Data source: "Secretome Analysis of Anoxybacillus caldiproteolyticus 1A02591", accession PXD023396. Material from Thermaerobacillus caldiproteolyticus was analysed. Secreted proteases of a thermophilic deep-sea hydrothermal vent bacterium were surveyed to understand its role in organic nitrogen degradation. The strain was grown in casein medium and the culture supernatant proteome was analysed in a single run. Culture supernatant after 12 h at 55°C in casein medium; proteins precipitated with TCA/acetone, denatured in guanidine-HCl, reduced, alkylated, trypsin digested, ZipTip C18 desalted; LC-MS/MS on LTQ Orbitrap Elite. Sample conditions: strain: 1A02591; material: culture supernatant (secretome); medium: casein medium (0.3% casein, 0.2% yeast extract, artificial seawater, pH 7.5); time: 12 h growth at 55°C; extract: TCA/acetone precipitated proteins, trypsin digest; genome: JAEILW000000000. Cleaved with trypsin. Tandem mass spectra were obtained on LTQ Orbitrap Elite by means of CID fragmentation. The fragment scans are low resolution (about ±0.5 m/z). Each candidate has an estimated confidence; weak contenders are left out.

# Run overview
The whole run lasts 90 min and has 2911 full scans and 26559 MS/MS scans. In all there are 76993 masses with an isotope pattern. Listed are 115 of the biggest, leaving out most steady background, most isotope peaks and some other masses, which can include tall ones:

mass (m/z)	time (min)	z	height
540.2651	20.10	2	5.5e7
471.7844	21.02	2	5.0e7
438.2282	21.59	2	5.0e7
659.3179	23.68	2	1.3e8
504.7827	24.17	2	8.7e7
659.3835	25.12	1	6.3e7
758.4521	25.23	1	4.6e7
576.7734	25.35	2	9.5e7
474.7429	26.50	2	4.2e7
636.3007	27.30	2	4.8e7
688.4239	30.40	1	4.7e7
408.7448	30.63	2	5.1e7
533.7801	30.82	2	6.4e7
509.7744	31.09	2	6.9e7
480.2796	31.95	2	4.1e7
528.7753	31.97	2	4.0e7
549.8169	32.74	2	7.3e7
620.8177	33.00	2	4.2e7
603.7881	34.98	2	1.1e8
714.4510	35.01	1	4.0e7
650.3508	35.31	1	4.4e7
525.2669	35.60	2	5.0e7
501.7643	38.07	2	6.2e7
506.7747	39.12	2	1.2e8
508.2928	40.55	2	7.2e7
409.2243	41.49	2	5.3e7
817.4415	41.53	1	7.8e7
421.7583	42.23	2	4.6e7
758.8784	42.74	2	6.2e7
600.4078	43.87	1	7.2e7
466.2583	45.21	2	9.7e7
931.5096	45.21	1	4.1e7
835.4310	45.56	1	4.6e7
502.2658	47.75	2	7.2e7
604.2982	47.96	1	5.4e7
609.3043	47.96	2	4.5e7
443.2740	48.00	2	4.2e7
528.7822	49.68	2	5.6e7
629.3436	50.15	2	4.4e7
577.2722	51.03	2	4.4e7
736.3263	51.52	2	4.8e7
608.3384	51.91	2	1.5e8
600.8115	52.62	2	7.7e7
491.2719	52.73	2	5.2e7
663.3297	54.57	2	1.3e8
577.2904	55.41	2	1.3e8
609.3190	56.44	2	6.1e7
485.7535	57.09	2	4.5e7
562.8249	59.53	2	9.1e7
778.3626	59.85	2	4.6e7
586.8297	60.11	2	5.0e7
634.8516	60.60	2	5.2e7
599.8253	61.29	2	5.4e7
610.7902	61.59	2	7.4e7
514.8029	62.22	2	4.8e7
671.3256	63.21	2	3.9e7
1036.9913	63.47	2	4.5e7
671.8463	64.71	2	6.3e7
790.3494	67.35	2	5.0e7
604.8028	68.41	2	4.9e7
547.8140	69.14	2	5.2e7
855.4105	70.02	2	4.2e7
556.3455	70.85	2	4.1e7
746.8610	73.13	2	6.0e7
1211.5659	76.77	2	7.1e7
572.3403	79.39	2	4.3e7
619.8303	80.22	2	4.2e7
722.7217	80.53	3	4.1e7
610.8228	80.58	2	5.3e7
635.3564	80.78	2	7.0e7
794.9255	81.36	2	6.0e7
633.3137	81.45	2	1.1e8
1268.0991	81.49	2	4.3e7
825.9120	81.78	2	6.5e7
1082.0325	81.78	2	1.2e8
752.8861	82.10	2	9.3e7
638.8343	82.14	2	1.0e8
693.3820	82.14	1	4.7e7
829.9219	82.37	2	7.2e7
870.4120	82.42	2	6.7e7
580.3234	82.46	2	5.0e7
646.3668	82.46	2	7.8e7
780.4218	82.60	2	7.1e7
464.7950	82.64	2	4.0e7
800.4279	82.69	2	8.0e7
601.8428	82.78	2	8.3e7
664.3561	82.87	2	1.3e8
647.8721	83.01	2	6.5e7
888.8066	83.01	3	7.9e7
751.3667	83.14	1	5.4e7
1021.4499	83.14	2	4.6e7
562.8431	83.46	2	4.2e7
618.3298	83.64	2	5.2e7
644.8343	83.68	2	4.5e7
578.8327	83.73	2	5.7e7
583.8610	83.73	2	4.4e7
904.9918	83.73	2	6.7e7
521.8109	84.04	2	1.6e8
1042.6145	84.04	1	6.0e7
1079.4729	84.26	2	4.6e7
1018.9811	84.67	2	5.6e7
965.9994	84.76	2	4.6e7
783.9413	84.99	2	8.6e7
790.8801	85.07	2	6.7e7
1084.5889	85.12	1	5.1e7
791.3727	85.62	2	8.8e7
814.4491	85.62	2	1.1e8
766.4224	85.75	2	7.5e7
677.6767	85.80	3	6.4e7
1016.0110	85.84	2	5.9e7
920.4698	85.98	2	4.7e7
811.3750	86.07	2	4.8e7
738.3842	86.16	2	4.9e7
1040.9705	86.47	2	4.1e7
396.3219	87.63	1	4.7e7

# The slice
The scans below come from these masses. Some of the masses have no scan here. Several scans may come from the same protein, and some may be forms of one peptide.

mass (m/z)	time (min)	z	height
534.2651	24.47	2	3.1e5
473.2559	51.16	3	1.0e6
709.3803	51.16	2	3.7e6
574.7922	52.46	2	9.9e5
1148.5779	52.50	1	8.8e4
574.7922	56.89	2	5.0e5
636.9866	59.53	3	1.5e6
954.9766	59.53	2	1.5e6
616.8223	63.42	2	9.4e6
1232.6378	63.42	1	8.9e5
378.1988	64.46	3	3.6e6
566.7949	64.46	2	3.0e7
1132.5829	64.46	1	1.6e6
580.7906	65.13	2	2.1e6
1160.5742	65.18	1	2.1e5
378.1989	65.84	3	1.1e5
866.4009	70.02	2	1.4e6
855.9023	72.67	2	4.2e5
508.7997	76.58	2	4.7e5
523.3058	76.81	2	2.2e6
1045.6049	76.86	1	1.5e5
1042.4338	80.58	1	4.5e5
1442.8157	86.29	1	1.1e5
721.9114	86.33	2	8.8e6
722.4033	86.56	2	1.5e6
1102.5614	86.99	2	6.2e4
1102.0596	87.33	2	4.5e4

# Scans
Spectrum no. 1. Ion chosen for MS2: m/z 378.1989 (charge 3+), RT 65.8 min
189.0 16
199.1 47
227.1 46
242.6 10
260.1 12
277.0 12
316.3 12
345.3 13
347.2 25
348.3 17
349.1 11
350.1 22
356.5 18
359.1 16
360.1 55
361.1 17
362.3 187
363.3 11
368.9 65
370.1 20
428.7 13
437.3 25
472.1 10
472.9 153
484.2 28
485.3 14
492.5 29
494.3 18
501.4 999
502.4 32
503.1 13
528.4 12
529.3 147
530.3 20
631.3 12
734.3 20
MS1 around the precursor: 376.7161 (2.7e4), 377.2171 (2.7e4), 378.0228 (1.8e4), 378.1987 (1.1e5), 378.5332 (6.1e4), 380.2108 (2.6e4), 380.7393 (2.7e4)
Top candidate: MGAEIFHSLK
Certainty: 99%
Other contenders: -
Peak identities:
- y3+, 347.2
- y8++, 472.9
- y9++, 501.4

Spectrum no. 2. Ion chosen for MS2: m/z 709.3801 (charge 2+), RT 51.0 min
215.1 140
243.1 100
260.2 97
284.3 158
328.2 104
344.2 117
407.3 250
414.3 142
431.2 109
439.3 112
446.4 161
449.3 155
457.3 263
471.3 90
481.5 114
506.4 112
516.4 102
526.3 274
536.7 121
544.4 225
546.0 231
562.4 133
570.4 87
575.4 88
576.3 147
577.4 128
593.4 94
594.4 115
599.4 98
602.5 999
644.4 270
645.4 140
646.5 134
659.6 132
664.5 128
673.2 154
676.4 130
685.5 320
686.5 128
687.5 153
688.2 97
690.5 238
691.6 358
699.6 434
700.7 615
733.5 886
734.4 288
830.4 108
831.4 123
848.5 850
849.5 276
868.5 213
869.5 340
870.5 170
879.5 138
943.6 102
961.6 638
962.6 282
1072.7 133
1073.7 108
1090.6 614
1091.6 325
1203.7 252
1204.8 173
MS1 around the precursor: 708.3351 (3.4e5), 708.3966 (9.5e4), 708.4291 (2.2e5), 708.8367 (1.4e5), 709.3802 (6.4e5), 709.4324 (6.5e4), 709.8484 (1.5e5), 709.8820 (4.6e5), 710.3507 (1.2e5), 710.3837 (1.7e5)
Top candidate: TLIELDGTENKGK
Certainty: 99%
Other contenders: -
Peak identities:
- y4+, 446.4
- y5+, 575.4
- y6+, 676.4
- y7+, 733.5
- y8+, 848.5
- y9+, 961.6
- y9++, 481.5
- y10+, 1090.6
- y10++, 546.0
- y11+, 1203.7
- y11++, 602.5
- b2+, 215.1
- b3+, 328.2
- b4+, 457.3
- b5+, 570.4
- b6+, 685.5
- y8-H2O+, 830.4
- y8-NH3+, 831.4
- y9-H2O+, 943.6
- b4-H2O+, 439.3
- prec-H2O++, 700.7
- b6+ M+1, 686.5
- y7+ M+1, 734.4
- y8+ M+1, 849.5
- y9+ M+1, 962.6
- y10+ M+1, 1091.6
- y11+ M+1, 1204.8

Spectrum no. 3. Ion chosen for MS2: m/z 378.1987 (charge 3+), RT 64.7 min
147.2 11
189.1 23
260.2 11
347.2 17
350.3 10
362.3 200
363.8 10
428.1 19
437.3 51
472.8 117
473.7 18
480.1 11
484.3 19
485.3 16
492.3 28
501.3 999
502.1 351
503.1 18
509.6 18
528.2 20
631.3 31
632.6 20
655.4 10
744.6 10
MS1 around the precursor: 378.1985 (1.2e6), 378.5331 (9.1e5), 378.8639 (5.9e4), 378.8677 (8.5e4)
Top candidate: MGAEIFHSLK
Certainty: 99%
Other contenders: -
Peak identities:
- y8++, 472.8
- y9++, 501.3
- b2+, 189.1
- y9-H2O++, 492.3

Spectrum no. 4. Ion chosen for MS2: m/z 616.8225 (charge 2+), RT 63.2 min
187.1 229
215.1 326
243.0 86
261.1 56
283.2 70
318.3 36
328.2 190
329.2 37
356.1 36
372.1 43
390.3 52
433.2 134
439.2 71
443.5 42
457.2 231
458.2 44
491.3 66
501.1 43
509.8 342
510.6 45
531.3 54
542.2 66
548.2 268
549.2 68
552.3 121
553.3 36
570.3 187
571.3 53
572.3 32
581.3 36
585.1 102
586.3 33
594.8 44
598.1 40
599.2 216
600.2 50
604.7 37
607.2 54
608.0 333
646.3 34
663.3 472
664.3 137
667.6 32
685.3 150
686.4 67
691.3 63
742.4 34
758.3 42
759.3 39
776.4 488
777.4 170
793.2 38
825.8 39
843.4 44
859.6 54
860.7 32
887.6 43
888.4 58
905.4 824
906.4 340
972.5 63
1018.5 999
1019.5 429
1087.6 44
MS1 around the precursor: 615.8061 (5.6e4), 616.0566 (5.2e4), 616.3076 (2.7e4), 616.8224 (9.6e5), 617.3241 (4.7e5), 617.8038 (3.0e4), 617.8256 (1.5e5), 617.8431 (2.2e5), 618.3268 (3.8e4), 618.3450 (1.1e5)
Against scan 2, the neutral mass is about 185.12 Da lighter. Recurring here: that scan's b2+, b3+, b4+, b5+ and b6+. Moved by the same mass: that scan's y4+ to 261.1 (y2+ here), y5+ to 390.3 (y3+ here), y6+ to 491.3 (y4+ here), y7+ to 548.2 (y5+ here), y8+ to 663.3 (y6+ here).
Top candidate: TLIELDGTENK
Certainty: 99%
Other contenders: -
Peak identities:
- y2+, 261.1
- y3+, 390.3
- y4+, 491.3
- y5+, 548.2
- y6+, 663.3
- y7+, 776.4
- y8+, 905.4
- y9+, 1018.5
- y9++, 509.8
- b2+, 215.1
- b3+, 328.2
- b4+, 457.2
- b5+, 570.3
- b6+, 685.3
- b7+, 742.4
- b8+, 843.4
- b9+, 972.5
- y2-H2O+, 243.0
- y3-H2O+, 372.1
- y5-NH3+, 531.3
- y6-NH3+, 646.3
- y7-H2O+, 758.3
- y8-NH3+, 888.4
- b4-H2O+, 439.2
- b5-H2O+, 552.3
- a2+, 187.1
- prec-H2O++, 608.0
- b4+ M+1, 458.2
- y5+ M+1, 549.2
- b5-H2O+ M+1, 553.3
- b5+ M+1, 571.3
- y6+ M+1, 664.3
- b6+ M+1, 686.4
- y7+ M+1, 777.4
- y8+ M+1, 906.4
- y9+ M+1, 1019.5

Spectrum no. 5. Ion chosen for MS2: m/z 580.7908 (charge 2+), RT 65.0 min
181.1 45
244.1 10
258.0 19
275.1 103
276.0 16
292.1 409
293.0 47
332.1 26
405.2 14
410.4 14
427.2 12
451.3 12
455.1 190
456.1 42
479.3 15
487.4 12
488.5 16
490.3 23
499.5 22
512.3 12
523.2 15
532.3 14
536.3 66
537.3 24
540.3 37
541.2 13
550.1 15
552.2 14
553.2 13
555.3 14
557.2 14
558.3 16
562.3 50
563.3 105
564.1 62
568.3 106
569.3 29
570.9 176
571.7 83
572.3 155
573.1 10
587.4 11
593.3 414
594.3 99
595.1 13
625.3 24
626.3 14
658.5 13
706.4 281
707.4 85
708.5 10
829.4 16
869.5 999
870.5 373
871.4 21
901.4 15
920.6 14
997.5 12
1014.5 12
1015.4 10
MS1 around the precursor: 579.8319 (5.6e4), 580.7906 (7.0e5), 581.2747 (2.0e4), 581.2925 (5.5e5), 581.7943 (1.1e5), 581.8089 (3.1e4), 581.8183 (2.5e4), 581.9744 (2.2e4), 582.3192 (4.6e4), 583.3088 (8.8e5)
Top candidate: YQYLGGFNAK
Certainty: 99%
Other contenders: -
Peak identities:
- y3+, 332.1
- y5+, 536.3
- y6+, 593.3
- y7+, 706.4
- y8+, 869.5
- y9++, 499.5
- b2+, 292.1
- b3+, 455.1
- b4+, 568.3
- b5+, 625.3
- b2-NH3+, 275.1
- a4+, 540.3
- prec-H2O++, 571.7
- b3+ M+1, 456.1
- y5+ M+1, 537.3
- b4+ M+1, 569.3
- y6+ M+1, 594.3
- y7+ M+1, 707.4
- y8+ M+1, 870.5

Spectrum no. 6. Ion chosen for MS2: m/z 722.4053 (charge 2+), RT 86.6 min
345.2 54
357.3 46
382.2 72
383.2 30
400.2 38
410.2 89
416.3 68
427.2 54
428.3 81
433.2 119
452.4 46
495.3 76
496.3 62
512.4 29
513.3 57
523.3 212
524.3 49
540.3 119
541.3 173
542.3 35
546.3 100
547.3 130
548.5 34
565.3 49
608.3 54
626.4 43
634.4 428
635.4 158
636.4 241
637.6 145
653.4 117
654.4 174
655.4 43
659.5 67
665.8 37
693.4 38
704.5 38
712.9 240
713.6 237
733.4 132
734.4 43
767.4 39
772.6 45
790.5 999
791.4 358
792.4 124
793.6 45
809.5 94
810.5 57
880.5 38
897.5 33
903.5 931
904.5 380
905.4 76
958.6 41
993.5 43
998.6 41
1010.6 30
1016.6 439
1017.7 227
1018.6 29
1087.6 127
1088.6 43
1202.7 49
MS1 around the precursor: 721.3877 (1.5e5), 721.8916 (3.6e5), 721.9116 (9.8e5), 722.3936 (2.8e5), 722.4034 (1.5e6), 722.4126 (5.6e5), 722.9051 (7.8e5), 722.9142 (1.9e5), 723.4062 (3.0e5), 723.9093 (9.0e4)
Top candidate: LGAN[+0.9840]AILGVSMAVAR
Certainty: 98%
Other contenders: -
Peak identities:
- y3+, 345.2
- y4+, 416.3
- y5+, 547.3
- y6+, 634.4
- y7+, 733.4
- y8+, 790.5
- y9+, 903.5
- y9++, 452.4
- y10+, 1016.6
- y11+, 1087.6
- y12+, 1202.7
- b5+, 428.3
- b6+, 541.3
- b7+, 654.4
- b9+, 810.5
- b10+, 897.5
- y10-H2O+, 998.6
- b5-H2O+, 410.2
- b6-H2O+, 523.3
- b7-H2O+, 636.4
- b8-H2O+, 693.4
- b10-NH3+, 880.5
- b11-H2O+, 1010.6
- a5+, 400.2
- a6+, 513.3
- a7+, 626.4
- prec-H2O++, 713.6
- b6+ M+1, 542.3
- y5+ M+1, 548.5
- y6+ M+1, 635.4
- b7+ M+1, 655.4
- y7+ M+1, 734.4
- y8+ M+1, 791.4
- y9+ M+1, 904.5
- y10+ M+1, 1017.7
- y11+ M+1, 1088.6

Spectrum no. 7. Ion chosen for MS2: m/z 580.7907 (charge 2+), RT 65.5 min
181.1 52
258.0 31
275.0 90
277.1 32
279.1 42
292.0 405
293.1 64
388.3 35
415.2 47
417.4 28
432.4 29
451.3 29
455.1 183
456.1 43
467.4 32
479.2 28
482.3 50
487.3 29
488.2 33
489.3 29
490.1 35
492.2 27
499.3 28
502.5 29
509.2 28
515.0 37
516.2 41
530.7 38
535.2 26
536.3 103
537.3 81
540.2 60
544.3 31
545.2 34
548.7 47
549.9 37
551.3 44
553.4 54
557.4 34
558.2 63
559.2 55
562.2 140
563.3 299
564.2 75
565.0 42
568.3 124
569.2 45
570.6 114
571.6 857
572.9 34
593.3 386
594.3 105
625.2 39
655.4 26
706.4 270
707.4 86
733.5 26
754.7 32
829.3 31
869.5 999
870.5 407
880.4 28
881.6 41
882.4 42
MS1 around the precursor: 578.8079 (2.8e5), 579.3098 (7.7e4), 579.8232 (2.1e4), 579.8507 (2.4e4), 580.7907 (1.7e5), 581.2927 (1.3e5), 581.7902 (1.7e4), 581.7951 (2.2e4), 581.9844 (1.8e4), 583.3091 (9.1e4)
Same precursor as scan 5. Shared peaks include scan 5's b2+, b3+, b4+, b5+, y5+, y6+, y7+ and y8+.
Top candidate: YQYLGGFNAK
Certainty: 99%
Other contenders: -
Peak identities:
- y4+, 479.2
- y5+, 536.3
- y6+, 593.3
- y7+, 706.4
- y8+, 869.5
- b2+, 292.0
- b3+, 455.1
- b4+, 568.3
- b5+, 625.2
- b7+, 829.3
- b2-NH3+, 275.0
- b4-NH3+, 551.3
- a4+, 540.2
- prec-H2O++, 571.6
- b3+ M+1, 456.1
- b4+ M+1, 569.2
- y6+ M+1, 594.3
- y7+ M+1, 707.4
- y8+ M+1, 870.5

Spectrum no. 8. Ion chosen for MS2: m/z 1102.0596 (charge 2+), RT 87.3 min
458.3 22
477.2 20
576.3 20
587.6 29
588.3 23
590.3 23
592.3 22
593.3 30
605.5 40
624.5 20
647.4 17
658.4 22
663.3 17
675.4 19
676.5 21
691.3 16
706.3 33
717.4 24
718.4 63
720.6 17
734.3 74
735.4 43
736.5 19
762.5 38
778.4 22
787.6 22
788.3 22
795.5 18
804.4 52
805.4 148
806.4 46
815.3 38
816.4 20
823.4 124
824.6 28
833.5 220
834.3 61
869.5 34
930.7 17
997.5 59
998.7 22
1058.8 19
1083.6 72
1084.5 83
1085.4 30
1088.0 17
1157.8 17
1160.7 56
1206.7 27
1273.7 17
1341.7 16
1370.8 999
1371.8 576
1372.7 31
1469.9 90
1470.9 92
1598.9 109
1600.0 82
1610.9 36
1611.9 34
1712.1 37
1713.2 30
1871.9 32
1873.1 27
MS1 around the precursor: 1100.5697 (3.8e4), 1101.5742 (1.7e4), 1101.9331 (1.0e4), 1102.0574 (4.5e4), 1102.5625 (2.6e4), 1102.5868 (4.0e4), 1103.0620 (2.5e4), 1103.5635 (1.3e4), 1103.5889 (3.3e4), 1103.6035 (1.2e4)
Relative to scan 5, the neutral mass is about 1042.54 Da heavier. Shared peaks include that scan's y6+ and y8+. Moved by the same mass: scan 5's b4+ to 1610.9 (b14+ here).
Top candidate: AAADYLEVPLYQYLGGFNAK
Certainty: 99%
Other contenders: -
Peak identities:
- y6+, 593.3
- y8+, 869.5
- y9+, 997.5
- y10+, 1160.7
- y12+, 1370.8
- y13+, 1469.9
- y14+, 1598.9
- y15+, 1712.1
- b6+, 605.5
- b7+, 734.3
- b8+, 833.5
- b11+, 1206.7
- b14+, 1610.9
- b17+, 1871.9
- y6-NH3+, 576.3
- b7-NH3+, 717.4
- a8+, 805.4
- b7+ M+1, 735.4
- b8+ M+1, 834.3
- y12+ M+1, 1371.8
- y13+ M+1, 1470.9
- y14+ M+1, 1600.0
- b14+ M+1, 1611.9
- y15+ M+1, 1713.2

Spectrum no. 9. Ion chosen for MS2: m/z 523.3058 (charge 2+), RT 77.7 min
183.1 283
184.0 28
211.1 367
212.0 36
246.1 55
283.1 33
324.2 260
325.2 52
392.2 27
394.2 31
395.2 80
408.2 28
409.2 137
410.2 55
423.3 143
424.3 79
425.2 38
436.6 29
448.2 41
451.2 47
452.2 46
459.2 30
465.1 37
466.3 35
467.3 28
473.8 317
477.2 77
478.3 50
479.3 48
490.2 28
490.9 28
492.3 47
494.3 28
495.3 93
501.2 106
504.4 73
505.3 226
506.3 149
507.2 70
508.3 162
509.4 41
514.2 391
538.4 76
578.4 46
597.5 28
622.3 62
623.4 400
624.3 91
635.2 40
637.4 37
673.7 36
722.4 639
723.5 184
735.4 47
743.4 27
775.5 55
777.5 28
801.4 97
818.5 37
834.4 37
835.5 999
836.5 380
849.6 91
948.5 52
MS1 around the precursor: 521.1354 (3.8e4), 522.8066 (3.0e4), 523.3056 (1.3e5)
Top candidate: PIIVDVYAR
Certainty: 99%
Other contenders: -
Peak identities:
- y3+, 409.2
- y4+, 508.3
- y5+, 623.4
- y6+, 722.4
- y7+, 835.5
- y8+, 948.5
- b2+, 211.1
- b3+, 324.2
- b4+, 423.3
- b5+, 538.4
- b6+, 637.4
- y3-NH3+, 392.2
- y7-NH3+, 818.5
- a2+, 183.1
- prec-H2O++, 514.2
- y4+ M+1, 509.4
- y5+ M+1, 624.3
- y6+ M+1, 723.5
- y7+ M+1, 836.5

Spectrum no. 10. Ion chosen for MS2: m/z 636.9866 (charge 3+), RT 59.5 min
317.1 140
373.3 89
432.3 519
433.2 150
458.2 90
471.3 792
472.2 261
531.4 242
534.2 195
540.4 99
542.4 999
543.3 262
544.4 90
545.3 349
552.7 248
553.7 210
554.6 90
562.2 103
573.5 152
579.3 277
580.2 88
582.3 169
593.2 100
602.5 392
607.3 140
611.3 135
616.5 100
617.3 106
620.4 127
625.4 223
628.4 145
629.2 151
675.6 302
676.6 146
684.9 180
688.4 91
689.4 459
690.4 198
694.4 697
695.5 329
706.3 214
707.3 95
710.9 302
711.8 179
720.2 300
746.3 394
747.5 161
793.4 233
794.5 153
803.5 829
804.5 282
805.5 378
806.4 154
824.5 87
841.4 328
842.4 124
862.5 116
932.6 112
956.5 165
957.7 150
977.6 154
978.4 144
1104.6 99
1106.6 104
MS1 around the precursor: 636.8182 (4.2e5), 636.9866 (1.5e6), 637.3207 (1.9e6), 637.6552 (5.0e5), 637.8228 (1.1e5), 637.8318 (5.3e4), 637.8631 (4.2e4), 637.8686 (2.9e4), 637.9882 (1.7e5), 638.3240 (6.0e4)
Top candidate: AKGYNTAVGDEGGFAPNLK
Certainty: 99%
Other contenders: -
Peak identities:
- y4+, 471.3
- y5+, 542.4
- y6+, 689.4
- y7+, 746.3
- y8+, 803.5
- y9+, 932.6
- y11+, 1104.6
- y12++, 602.5
- b5+, 534.2
- b7+, 706.3
- b8+, 805.5
- b9+, 862.5
- b11+, 1106.6
- b12++, 582.3
- b15++, 720.2
- b6-H2O+, 617.3
- b15-H2O++, 710.9
- y14++ or b7-H2O+, 688.4
- y4+ M+1, 472.2
- y5+ M+1, 543.3
- y6+ M+1, 690.4
- b7+ M+1, 707.3
- y7+ M+1, 747.5
- y8+ M+1, 804.5
- b8+ M+1, 806.4

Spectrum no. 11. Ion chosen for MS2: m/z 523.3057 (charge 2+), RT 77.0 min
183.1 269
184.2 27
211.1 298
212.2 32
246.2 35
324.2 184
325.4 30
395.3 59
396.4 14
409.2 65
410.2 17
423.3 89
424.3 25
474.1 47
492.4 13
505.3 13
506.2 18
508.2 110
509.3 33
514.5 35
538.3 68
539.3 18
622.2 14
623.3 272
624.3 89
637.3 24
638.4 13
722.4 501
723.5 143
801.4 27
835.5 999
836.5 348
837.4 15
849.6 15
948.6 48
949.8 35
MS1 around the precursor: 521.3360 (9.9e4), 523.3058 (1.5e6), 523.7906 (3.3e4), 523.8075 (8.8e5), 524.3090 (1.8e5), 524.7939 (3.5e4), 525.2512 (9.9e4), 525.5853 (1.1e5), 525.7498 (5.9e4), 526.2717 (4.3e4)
The same precursor as scan 9. The peaks in common include scan 9's b5+, b6+, y3+, y4+, y5+, y6+, y7+ and y8+.
Top candidate: PIIVDVYAR
Certainty: 99%
Other contenders: -
Peak identities:
- y2+, 246.2
- y3+, 409.2
- y4+, 508.2
- y5+, 623.3
- y6+, 722.4
- y7+, 835.5
- y8+, 948.6
- b2+, 211.1
- b3+, 324.2
- b4+, 423.3
- b5+, 538.3
- b6+, 637.3
- a2+, 183.1
- a4+, 395.3
- prec-H2O++, 514.5
- y3+ M+1, 410.2
- b4+ M+1, 424.3
- y4+ M+1, 509.3
- b5+ M+1, 539.3
- y5+ M+1, 624.3
- b6+ M+1, 638.4
- y6+ M+1, 723.5
- y7+ M+1, 836.5

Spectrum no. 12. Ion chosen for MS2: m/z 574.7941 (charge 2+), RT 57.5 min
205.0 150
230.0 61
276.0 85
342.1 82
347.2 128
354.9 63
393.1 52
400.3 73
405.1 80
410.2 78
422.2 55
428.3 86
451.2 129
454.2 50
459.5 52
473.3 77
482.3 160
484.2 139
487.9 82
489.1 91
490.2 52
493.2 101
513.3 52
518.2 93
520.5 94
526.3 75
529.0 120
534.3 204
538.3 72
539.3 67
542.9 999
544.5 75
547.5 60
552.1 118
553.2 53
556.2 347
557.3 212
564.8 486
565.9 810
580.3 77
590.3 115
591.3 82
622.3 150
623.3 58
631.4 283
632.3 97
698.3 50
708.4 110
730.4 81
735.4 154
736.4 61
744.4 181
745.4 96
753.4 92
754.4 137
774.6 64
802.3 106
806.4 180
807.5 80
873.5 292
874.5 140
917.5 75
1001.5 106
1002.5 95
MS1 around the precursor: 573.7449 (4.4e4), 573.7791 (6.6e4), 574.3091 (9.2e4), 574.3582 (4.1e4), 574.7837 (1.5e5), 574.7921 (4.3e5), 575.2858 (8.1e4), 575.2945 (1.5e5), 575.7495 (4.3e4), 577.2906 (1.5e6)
Top candidate: M[+15.9949]GAEIFHSLK
Certainty: 99%
Other contenders: -
Peak identities:
- y3+, 347.2
- y4+, 484.2
- y5+, 631.4
- y6+, 744.4
- y7+, 873.5
- y9+, 1001.5
- b2+, 205.0
- b3+, 276.0
- b4+, 405.1
- b5+, 518.2
- b7+, 802.3
- prec-H2O++, 565.9
- y5+ M+1, 632.3
- y6+ M+1, 745.4
- y7+ M+1, 874.5

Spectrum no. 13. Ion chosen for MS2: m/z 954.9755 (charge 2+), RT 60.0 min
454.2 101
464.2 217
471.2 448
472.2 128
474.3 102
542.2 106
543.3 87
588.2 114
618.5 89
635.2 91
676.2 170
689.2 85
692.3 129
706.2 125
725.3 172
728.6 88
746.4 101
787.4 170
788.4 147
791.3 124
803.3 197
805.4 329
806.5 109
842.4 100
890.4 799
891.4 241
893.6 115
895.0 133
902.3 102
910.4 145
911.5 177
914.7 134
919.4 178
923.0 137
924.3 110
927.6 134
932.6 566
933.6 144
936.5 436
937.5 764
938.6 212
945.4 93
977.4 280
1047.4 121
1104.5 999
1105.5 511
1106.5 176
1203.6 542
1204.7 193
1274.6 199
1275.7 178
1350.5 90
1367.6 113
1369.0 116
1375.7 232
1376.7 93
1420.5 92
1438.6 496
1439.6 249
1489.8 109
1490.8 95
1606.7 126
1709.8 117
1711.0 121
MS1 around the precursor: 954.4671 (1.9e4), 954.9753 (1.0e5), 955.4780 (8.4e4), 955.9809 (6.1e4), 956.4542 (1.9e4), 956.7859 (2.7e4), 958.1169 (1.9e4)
Same neutral mass as scan 10, in a different charge state and at about the same time. Shared peaks include that scan's b7+, b8+, y4+, y5+, y7+, y8+, y9+ and y11+.
Top candidate: AKGYNTAVGDEGGFAPNLK
Certainty: 99%
Other contenders: -
Peak identities:
- y4+, 471.2
- y5+, 542.2
- y7+, 746.4
- y8+, 803.3
- y9+, 932.6
- y10+, 1047.4
- y11+, 1104.5
- y12+, 1203.6
- y13+, 1274.6
- y14+, 1375.7
- y15+, 1489.8
- y17+, 1709.8
- y18++, 919.4
- b6+, 635.2
- b7+, 706.2
- b8+, 805.4
- b10+, 977.4
- b14+, 1367.6
- b15+, 1438.6
- b8-H2O+, 787.4
- b14-NH3+, 1350.5
- b7-NH3+ or y6+, 689.2
- y4+ M+1, 472.2
- b8+ M+1, 806.5
- y9+ M+1, 933.6
- y11+ M+1, 1105.5
- y12+ M+1, 1204.7
- y13+ M+1, 1275.7
- y14+ M+1, 1376.7
- b15+ M+1, 1439.6
- y15+ M+1, 1490.8

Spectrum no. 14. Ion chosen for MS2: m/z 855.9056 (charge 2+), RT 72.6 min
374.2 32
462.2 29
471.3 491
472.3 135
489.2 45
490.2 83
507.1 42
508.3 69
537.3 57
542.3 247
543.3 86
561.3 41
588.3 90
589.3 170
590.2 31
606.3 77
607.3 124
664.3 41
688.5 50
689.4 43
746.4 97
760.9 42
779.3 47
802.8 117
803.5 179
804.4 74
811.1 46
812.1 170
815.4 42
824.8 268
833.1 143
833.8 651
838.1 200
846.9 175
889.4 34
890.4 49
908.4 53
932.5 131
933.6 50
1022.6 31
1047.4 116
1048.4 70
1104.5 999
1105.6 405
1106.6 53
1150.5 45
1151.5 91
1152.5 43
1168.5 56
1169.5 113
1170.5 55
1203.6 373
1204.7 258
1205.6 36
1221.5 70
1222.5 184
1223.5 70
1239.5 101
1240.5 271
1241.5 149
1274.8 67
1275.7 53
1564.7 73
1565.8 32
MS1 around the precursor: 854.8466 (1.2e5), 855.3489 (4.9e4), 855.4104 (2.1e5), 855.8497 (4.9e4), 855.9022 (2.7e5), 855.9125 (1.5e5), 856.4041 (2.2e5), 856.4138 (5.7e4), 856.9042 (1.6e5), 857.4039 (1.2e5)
Against scan 13, this peptide measures about 198.14 Da lighter. Shared peaks include scan 13's y5+, y7+, y8+, y9+, y10+, y11+, y12+ and y13+. Shifted by that mass: scan 13's b7+ to 508.3 (b5+ here), b8+ to 607.3 (b6+ here), b10+ to 779.3 (b8+ here), b14+ to 1169.5 (b12+ here), b15+ to 1240.5 (b13+ here).
Top candidate: GYN[+0.9840]TAVGDEGGFAPNLK
Certainty: 85%
Other contenders: -
Peak identities:
- y3+, 374.2
- y4+, 471.3
- y5+, 542.3
- y6+, 689.4
- y7+, 746.4
- y8+, 803.5
- y9+, 932.5
- y10+, 1047.4
- y11+, 1104.5
- y12+, 1203.6
- y13+, 1274.8
- y14++, 688.5
- b5+, 508.3
- b6+, 607.3
- b7+, 664.3
- b8+, 779.3
- b9+, 908.4
- b12+, 1169.5
- b13+, 1240.5
- b16+, 1564.7
- b5-H2O+, 490.2
- b6-H2O+, 589.3
- b9-H2O+, 890.4
- b12-H2O+, 1151.5
- b13-H2O+, 1222.5
- prec-H2O++, 846.9
- y4+ M+1, 472.3
- y5+ M+1, 543.3
- y8+ M+1, 804.4
- y9+ M+1, 933.6
- y10+ M+1, 1048.4
- y11+ M+1, 1105.6
- b12+ M+1, 1170.5
- y12+ M+1, 1204.7
- b13+ M+1, 1241.5
- y13+ M+1, 1275.7
- b16+ M+1, 1565.8

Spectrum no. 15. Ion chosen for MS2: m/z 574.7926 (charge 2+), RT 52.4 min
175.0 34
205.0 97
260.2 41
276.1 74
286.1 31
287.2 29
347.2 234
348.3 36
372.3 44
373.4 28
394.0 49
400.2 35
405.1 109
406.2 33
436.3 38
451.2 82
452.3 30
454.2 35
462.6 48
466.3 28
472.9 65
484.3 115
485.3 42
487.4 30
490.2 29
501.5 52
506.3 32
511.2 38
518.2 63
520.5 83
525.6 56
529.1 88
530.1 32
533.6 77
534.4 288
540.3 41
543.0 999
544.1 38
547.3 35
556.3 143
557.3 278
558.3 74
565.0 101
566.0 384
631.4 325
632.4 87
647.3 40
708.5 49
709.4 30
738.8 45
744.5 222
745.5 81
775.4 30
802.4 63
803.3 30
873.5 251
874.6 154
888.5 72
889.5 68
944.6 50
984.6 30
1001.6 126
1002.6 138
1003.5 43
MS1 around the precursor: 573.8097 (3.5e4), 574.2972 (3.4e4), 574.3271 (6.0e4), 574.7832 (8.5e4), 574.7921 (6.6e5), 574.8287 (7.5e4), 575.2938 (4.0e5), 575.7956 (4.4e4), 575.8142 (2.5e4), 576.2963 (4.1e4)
Same precursor as scan 12, but 5 min earlier. Shared peaks include that scan's b5+, b7+, y3+, y4+, y5+, y6+, y7+ and y9+.
Top candidate: M[+15.9949]GAEIFHSLK
Certainty: 99%
Other contenders: -
Peak identities:
- y2+, 260.2
- y3+, 347.2
- y4+, 484.3
- y5+, 631.4
- y6+, 744.5
- y7+, 873.5
- y8+, 944.6
- y8++, 472.9
- y9+, 1001.6
- b2+, 205.0
- b3+, 276.1
- b4+, 405.1
- b5+, 518.2
- b7+, 802.4
- b8+, 889.5
- b9+, 1002.6
- y4-H2O+, 466.3
- b6-H2O+, 647.3
- a5+, 490.2
- prec-H2O++, 566.0
- b4+ M+1, 406.2
- y4+ M+1, 485.3
- y5+ M+1, 632.4
- y6+ M+1, 745.5
- b7+ M+1, 803.3
- y7+ M+1, 874.6
- b9+ M+1, 1003.5

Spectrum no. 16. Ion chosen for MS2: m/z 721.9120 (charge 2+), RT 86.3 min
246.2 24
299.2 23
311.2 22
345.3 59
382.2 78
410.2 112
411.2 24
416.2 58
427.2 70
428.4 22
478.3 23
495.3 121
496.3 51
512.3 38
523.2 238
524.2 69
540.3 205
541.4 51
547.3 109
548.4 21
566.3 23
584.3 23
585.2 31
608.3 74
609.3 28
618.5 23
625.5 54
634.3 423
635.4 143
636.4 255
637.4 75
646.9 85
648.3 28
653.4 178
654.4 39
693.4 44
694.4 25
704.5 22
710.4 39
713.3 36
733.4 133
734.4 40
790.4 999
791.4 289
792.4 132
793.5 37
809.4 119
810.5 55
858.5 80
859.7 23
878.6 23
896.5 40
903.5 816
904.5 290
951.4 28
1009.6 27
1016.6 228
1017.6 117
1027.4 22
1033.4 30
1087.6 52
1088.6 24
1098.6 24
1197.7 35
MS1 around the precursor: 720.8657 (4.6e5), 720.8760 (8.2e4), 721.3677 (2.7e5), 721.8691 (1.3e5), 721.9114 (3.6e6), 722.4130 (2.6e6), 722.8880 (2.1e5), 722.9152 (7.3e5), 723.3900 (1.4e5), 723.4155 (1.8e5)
Relative to scan 6, the neutral mass is about 0.99 Da lighter. Shared peaks include that scan's y4+, y5+, y6+, y7+, y8+, y9+, y10+ and y11+.
Top candidate: LGANAILGVSMAVAR
Certainty: 99%
Other contenders: -
Peak identities:
- y2+, 246.2
- y3+, 345.3
- y4+, 416.2
- y5+, 547.3
- y6+, 634.3
- y7+, 733.4
- y8+, 790.4
- y9+, 903.5
- y10+, 1016.6
- y11+, 1087.6
- b5+, 427.2
- b6+, 540.3
- b7+, 653.4
- b8+, 710.4
- b9+, 809.4
- b10+, 896.5
- b11+, 1027.4
- b12+, 1098.6
- b13+, 1197.7
- b5-NH3+, 410.2
- b6-NH3+, 523.2
- b7-NH3+, 636.4
- b8-NH3+, 693.4
- b10-H2O+, 878.6
- b11-H2O+, 1009.6
- a6+, 512.3
- b5-NH3+ M+1, 411.2
- b5+ M+1, 428.4
- b6-NH3+ M+1, 524.2
- b6+ M+1, 541.4
- y5+ M+1, 548.4
- b7-NH3+ M+1, 637.4
- b7+ M+1, 654.4
- b8-NH3+ M+1, 694.4
- y7+ M+1, 734.4
- y8+ M+1, 791.4
- b9+ M+1, 810.5
- y9+ M+1, 904.5
- y10+ M+1, 1017.6
- y11+ M+1, 1088.6

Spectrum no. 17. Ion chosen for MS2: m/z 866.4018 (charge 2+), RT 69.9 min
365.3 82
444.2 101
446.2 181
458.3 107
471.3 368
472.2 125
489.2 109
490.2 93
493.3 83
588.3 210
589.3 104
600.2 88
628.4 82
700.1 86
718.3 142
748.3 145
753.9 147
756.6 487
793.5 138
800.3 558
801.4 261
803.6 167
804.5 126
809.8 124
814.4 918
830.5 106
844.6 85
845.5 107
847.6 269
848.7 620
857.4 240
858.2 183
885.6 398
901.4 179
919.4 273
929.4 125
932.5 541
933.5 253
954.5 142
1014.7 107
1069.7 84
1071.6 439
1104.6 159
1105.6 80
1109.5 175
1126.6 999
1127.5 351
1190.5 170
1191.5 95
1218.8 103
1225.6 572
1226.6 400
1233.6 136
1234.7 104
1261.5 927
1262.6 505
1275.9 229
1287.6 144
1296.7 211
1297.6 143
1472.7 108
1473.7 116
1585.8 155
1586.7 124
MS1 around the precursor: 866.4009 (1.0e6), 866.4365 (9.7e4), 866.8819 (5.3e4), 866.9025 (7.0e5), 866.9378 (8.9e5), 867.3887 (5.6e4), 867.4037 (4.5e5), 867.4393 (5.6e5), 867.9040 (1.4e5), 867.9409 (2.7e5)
Compared with scan 14, this peptide measures about 20.99 Da heavier. The peaks in common include scan 14's y4+, y8+ and y9+. Moved by the same mass: that scan's b8+ to 800.3, b9+ to 929.4, b12+ to 1190.5, b13+ to 1261.5, b16+ to 1585.8.
Top candidate: GYNTAVGDEGGFAPNLK plus a sodium ion in place of a proton (+21.982 Da), site not determined
Certainty: 90%
Other contenders: -
Peak identities:
- y4+, 471.3
- y8+, 803.6
- y9+, 932.5
- y11+, 1126.6
- y12+, 1225.6
- y13+, 1296.7
- y15++, 756.6
- b8+, 800.3
- b9+, 929.4
- b12+, 1190.5
- b13+, 1261.5
- b15+, 1472.7
- b16+, 1585.8
- y11-NH3+, 1109.5
- b5-H2O+, 489.2
- b6-H2O+, 588.3
- a9+, 901.4
- a13+, 1233.6
- prec-H2O++, 857.4
- y4+ M+1, 472.2
- b8+ M+1, 801.4
- y9+ M+1, 933.5
- y11+ M+1, 1127.5
- b12+ M+1, 1191.5
- y12+ M+1, 1226.6
- b13+ M+1, 1262.6
- y13+ M+1, 1297.6
- b15+ M+1, 1473.7
- b16+ M+1, 1586.7

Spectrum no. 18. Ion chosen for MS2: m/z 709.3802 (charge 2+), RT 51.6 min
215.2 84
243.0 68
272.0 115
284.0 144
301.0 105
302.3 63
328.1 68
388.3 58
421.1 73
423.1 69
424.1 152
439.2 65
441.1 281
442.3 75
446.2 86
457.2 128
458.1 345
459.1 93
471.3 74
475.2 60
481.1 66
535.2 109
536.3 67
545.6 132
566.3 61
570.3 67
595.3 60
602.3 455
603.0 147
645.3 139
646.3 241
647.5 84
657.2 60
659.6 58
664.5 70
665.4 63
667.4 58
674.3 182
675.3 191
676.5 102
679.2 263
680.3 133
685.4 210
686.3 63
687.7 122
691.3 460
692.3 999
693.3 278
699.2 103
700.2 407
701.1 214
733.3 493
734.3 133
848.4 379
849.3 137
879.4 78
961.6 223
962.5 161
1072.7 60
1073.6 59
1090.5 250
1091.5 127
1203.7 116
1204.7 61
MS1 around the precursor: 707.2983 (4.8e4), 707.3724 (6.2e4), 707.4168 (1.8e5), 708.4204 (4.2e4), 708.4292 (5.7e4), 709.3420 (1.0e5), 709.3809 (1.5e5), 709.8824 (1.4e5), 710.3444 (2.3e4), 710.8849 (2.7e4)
The same precursor as scan 2. Shared peaks include that scan's y4+, y7+, y8+, y9+, y9++, y10+, y11+ and y11++.
Top candidate: TLIELDGTENKGK
Certainty: 99%
Other contenders: -
Peak identities:
- y4+, 446.2
- y7+, 733.3
- y8+, 848.4
- y9+, 961.6
- y9++, 481.1
- y10+, 1090.5
- y11+, 1203.7
- y11++, 602.3
- b2+, 215.2
- b3+, 328.1
- b4+, 457.2
- b5+, 570.3
- b6+, 685.4
- b4-H2O+, 439.2
- b6-H2O+, 667.4
- prec-H2O++, 700.2
- b6+ M+1, 686.3
- y7+ M+1, 734.3
- y8+ M+1, 849.3
- y9+ M+1, 962.5
- y10+ M+1, 1091.5
- y11+ M+1, 1204.7

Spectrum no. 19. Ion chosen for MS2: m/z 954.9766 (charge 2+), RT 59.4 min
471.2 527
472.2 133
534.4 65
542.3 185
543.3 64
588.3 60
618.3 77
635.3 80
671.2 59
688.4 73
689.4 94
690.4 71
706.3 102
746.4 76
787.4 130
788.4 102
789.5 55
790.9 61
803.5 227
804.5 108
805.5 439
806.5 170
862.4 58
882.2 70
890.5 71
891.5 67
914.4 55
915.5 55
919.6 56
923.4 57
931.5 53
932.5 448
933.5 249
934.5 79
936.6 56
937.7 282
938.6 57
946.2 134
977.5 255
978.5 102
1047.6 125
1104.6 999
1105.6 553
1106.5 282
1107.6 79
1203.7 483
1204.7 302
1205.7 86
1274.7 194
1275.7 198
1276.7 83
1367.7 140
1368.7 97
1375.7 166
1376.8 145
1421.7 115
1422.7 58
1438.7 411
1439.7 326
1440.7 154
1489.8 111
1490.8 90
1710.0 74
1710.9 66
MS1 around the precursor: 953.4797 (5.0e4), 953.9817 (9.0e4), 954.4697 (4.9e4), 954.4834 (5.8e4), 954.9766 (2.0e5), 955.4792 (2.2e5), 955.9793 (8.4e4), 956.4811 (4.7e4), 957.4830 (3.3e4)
The same neutral mass as scan 10, at another charge and at about the same time. The peaks in common include scan 10's b9+, b11+, y4+, y5+, y7+, y8+, y9+ and y11+.
Top candidate: AKGYNTAVGDEGGFAPNLK
Certainty: 99%
Other contenders: -
Peak identities:
- y4+, 471.2
- y5+, 542.3
- y7+, 746.4
- y8+, 803.5
- y9+, 932.5
- y10+, 1047.6
- y11+, 1104.6
- y12+, 1203.7
- y13+, 1274.7
- y14+, 1375.7
- y15+, 1489.8
- y18++, 919.6
- b5+, 534.4
- b6+, 635.3
- b7+, 706.3
- b8+, 805.5
- b9+, 862.4
- b10+, 977.5
- b11+, 1106.5
- b14+, 1367.7
- b15+, 1438.7
- y9-H2O+, 914.4
- b6-NH3+, 618.3
- b8-H2O+, 787.4
- b15-NH3+, 1421.7
- b7-NH3+ or y6+, 689.4
- prec-H2O++, 946.2
- y4+ M+1, 472.2
- y5+ M+1, 543.3
- y8+ M+1, 804.5
- b8+ M+1, 806.5
- y9+ M+1, 933.5
- b10+ M+1, 978.5
- y11+ M+1, 1105.6
- b11+ M+1, 1107.6
- y12+ M+1, 1204.7
- b14+ M+1, 1368.7
- y14+ M+1, 1376.8
- b15-NH3+ M+1, 1422.7
- b15+ M+1, 1439.7
- y15+ M+1, 1490.8

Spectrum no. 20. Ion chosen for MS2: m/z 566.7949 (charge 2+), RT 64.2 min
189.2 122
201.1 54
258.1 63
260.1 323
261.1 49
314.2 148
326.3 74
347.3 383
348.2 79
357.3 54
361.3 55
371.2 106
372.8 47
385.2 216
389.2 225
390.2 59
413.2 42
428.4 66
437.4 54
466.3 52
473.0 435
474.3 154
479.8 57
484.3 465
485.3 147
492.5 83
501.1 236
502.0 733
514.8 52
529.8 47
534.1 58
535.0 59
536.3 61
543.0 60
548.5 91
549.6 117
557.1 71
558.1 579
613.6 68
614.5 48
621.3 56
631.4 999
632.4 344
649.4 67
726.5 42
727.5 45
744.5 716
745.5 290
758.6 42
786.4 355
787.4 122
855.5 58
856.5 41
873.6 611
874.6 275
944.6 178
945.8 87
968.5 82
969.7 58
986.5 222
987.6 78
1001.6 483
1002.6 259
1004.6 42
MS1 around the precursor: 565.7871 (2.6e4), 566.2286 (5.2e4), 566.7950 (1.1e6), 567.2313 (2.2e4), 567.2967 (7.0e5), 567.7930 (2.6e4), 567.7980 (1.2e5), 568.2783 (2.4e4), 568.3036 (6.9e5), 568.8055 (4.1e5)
Relative to scan 15, the neutral mass is about 16.00 Da lighter. Recurring here: scan 15's y3+, y4+, y5+, y6+, y7+, y8+, y8++ and y9+. Shifted by that mass: scan 15's b2+ to 189.2, b3+ to 260.1, b4+ to 389.2, b7+ to 786.4, b9+ to 986.5.
Top candidate: MGAEIFHSLK
Certainty: 99%
Other contenders: -
Peak identities:
- y3+, 347.3
- y4+, 484.3
- y5+, 631.4
- y6+, 744.5
- y6++, 372.8
- y7+, 873.6
- y8+, 944.6
- y8++, 473.0
- y9+, 1001.6
- b2+, 189.2
- b3+, 260.1
- b4+, 389.2
- b6+, 649.4
- b7+, 786.4
- b9+, 986.5
- y4-H2O+, 466.3
- y6-H2O+, 726.5
- y6-NH3+, 727.5
- y9-H2O++, 492.5
- b4-H2O+, 371.2
- b9-H2O+, 968.5
- a4+, 361.3
- a5+, 474.3
- prec-H2O++, 558.1
- b4+ M+1, 390.2
- y4+ M+1, 485.3
- y5+ M+1, 632.4
- y6+ M+1, 745.5
- b7+ M+1, 787.4
- y7+ M+1, 874.6
- y8+ M+1, 945.8
- b9+ M+1, 987.6
- y9+ M+1, 1002.6

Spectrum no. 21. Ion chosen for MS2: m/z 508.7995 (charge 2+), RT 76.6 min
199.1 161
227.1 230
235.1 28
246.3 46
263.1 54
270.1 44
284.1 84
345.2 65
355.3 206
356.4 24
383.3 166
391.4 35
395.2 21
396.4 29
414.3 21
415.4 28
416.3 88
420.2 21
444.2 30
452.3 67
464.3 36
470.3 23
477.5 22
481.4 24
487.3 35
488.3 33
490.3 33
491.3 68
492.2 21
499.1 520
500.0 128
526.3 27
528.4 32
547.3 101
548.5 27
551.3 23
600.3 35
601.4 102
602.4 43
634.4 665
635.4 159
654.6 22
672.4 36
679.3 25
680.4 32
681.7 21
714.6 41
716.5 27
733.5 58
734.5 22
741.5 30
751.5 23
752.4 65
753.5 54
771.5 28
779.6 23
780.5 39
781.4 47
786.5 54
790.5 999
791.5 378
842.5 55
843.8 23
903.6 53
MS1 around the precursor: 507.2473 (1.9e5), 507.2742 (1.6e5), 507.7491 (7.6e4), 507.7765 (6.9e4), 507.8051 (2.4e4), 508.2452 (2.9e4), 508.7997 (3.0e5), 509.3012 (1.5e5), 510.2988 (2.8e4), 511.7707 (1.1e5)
Against scan 16, this peptide measures about 426.23 Da lighter. Recurring here: that scan's y2+, y3+, y4+, y5+, y6+, y7+, y8+ and y9+. Moved by the same mass: that scan's b7+ to 227.1 (b2+ here), b8+ to 284.1 (b3+ here), b9+ to 383.3 (b4+ here), b10+ to 470.3 (b5+ here), b11+ to 601.4 (b6+ here).
Top candidate: ILGVSMAVAR
Certainty: 99%
Other contenders: -
Peak identities:
- y2+, 246.3
- y3+, 345.2
- y4+, 416.3
- y5+, 547.3
- y6+, 634.4
- y7+, 733.5
- y8+, 790.5
- y9+, 903.6
- b2+, 227.1
- b3+, 284.1
- b4+, 383.3
- b5+, 470.3
- b6+, 601.4
- b7+, 672.4
- b8+, 771.5
- b9+, 842.5
- a2+, 199.1
- a4+, 355.3
- y5+ M+1, 548.5
- b6+ M+1, 602.4
- y6+ M+1, 635.4
- y7+ M+1, 734.5
- y8+ M+1, 791.5

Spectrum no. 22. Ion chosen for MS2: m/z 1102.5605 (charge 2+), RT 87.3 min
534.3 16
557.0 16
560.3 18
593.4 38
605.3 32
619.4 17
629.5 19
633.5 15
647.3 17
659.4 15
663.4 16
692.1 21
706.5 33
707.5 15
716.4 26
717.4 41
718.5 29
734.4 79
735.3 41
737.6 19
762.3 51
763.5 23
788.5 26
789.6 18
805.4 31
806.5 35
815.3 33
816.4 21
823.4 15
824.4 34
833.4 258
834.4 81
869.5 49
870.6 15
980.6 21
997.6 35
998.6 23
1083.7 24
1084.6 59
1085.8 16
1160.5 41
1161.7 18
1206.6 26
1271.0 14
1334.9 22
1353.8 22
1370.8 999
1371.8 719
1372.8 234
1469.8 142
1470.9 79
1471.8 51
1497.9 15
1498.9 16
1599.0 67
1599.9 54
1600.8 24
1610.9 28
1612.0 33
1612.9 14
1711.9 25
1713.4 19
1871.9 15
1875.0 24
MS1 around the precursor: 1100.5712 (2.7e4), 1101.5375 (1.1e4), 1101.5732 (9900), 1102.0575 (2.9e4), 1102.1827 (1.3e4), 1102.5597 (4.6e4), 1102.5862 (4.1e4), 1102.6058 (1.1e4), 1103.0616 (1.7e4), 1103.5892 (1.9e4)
Top candidate: AAADYLEVPLYQYLGGFNAK at M+1
Certainty: 99%
Other contenders: -
Peak identities:
- y6+, 593.4
- y7+, 706.5
- y8+, 869.5
- y9+, 997.6
- y12+, 1370.8
- y13+, 1469.8
- y14+, 1599.0
- y15+, 1711.9
- y16+, 1875.0
- b6+, 605.3
- b7+, 734.4
- b8+, 833.4
- b11+, 1206.6
- b14+, 1610.9
- b17+, 1871.9
- y9-NH3+, 980.6
- y12-NH3+, 1353.8
- b7-H2O+, 716.4
- b7-NH3+, 717.4
- b8-H2O+, 815.3
- a8+, 805.4
- y7+ M+1, 707.5
- b7+ M+1, 735.3
- b8+ M+1, 834.4
- y8+ M+1, 870.6
- y9+ M+1, 998.6
- y12+ M+1, 1371.8
- y13+ M+1, 1470.9
- y14+ M+1, 1599.9
- b14+ M+1, 1612.0

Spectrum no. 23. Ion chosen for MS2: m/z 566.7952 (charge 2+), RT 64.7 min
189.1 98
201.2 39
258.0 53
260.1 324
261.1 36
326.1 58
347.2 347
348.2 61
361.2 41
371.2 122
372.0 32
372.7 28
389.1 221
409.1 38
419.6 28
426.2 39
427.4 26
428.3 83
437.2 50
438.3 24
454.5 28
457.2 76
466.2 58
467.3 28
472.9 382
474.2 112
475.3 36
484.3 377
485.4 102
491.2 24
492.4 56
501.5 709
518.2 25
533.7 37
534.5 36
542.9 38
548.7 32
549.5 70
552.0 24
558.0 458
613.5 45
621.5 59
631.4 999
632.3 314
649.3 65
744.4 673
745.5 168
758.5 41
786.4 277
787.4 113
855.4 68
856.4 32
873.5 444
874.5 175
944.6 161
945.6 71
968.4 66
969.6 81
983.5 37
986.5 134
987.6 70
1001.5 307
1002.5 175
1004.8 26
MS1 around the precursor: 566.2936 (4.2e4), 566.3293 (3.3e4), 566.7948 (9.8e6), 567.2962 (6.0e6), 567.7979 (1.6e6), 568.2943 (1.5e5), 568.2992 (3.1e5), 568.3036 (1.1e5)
The same precursor as scan 20. The peaks in common include scan 20's y4+, y5+, y6+, y6++, y7+, y8+, y8++ and y9+.
Top candidate: MGAEIFHSLK
Certainty: 99%
Other contenders: -
Peak identities:
- y3+, 347.2
- y4+, 484.3
- y5+, 631.4
- y6+, 744.4
- y6++, 372.7
- y7+, 873.5
- y8+, 944.6
- y8++, 472.9
- y9+, 1001.5
- y9++, 501.5
- b2+, 189.1
- b4+, 389.1
- b6+, 649.3
- b7+, 786.4
- b9+, 986.5
- y4-H2O+, 466.2
- y9-H2O+, 983.5
- b4-H2O+, 371.2
- b9-H2O+, 968.4
- a4+, 361.2
- a5+, 474.2
- b3+ or y2+, 260.1
- y7-H2O++ or b8-H2O++, 428.3
- prec-H2O++, 558.0
- y4+ M+1, 485.4
- y5+ M+1, 632.3
- y6+ M+1, 745.5
- b7+ M+1, 787.4
- y7+ M+1, 874.5
- y8+ M+1, 945.6
- b9+ M+1, 987.6
- y9+ M+1, 1002.5

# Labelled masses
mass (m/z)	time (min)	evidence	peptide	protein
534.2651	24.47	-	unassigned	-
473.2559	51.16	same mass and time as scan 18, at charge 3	TLIELDGTENKGK	eno
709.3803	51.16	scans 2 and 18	TLIELDGTENKGK	eno
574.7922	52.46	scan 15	M[+15.9949]GAEIFHSLK	eno
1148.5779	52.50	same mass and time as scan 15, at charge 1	M[+15.9949]GAEIFHSLK	eno
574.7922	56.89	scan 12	M[+15.9949]GAEIFHSLK	eno
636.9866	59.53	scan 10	AKGYNTAVGDEGGFAPNLK	eno
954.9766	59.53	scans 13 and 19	AKGYNTAVGDEGGFAPNLK	eno
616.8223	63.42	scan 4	TLIELDGTENK	eno
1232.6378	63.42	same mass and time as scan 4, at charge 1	TLIELDGTENK	eno
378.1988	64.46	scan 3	MGAEIFHSLK	eno
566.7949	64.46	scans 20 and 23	MGAEIFHSLK	eno
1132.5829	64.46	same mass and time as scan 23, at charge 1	MGAEIFHSLK	eno
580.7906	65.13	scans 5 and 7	YQYLGGFNAK	eno
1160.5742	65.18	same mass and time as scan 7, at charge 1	YQYLGGFNAK	eno
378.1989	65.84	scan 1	MGAEIFHSLK	eno
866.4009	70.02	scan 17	GYNTAVGDEGGFAPNLK and a sodium ion in place of a proton (+21.982 Da), position not fixed by the fragments	eno
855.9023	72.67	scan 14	GYN[+0.9840]TAVGDEGGFAPNLK	eno
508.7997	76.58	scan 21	ILGVSMAVAR	eno
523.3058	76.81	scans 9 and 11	PIIVDVYAR	eno
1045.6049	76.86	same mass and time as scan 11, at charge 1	PIIVDVYAR	eno
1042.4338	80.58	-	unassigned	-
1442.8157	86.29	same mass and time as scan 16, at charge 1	LGANAILGVSMAVAR	eno
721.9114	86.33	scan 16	LGANAILGVSMAVAR	eno
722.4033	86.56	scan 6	LGAN[+0.9840]AILGVSMAVAR	eno
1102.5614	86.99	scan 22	AAADYLEVPLYQYLGGFNAK at M+1	eno
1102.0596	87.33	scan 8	AAADYLEVPLYQYLGGFNAK	eno

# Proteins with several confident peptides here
- Scans 1, 2, 3, 4, 5, 6, 7, 8, 9, 10, 11, 12, 13, 14, 15, 16, 17, 18, 19, 20, 21, 22 and 23: 10 peptides of Enolase (eno, A0A7W0BZ67, Thermaerobacillus caldiproteolyticus). These scans cover residues 2-10, 93-140, 181-190 and 195-213 of its 430 residues.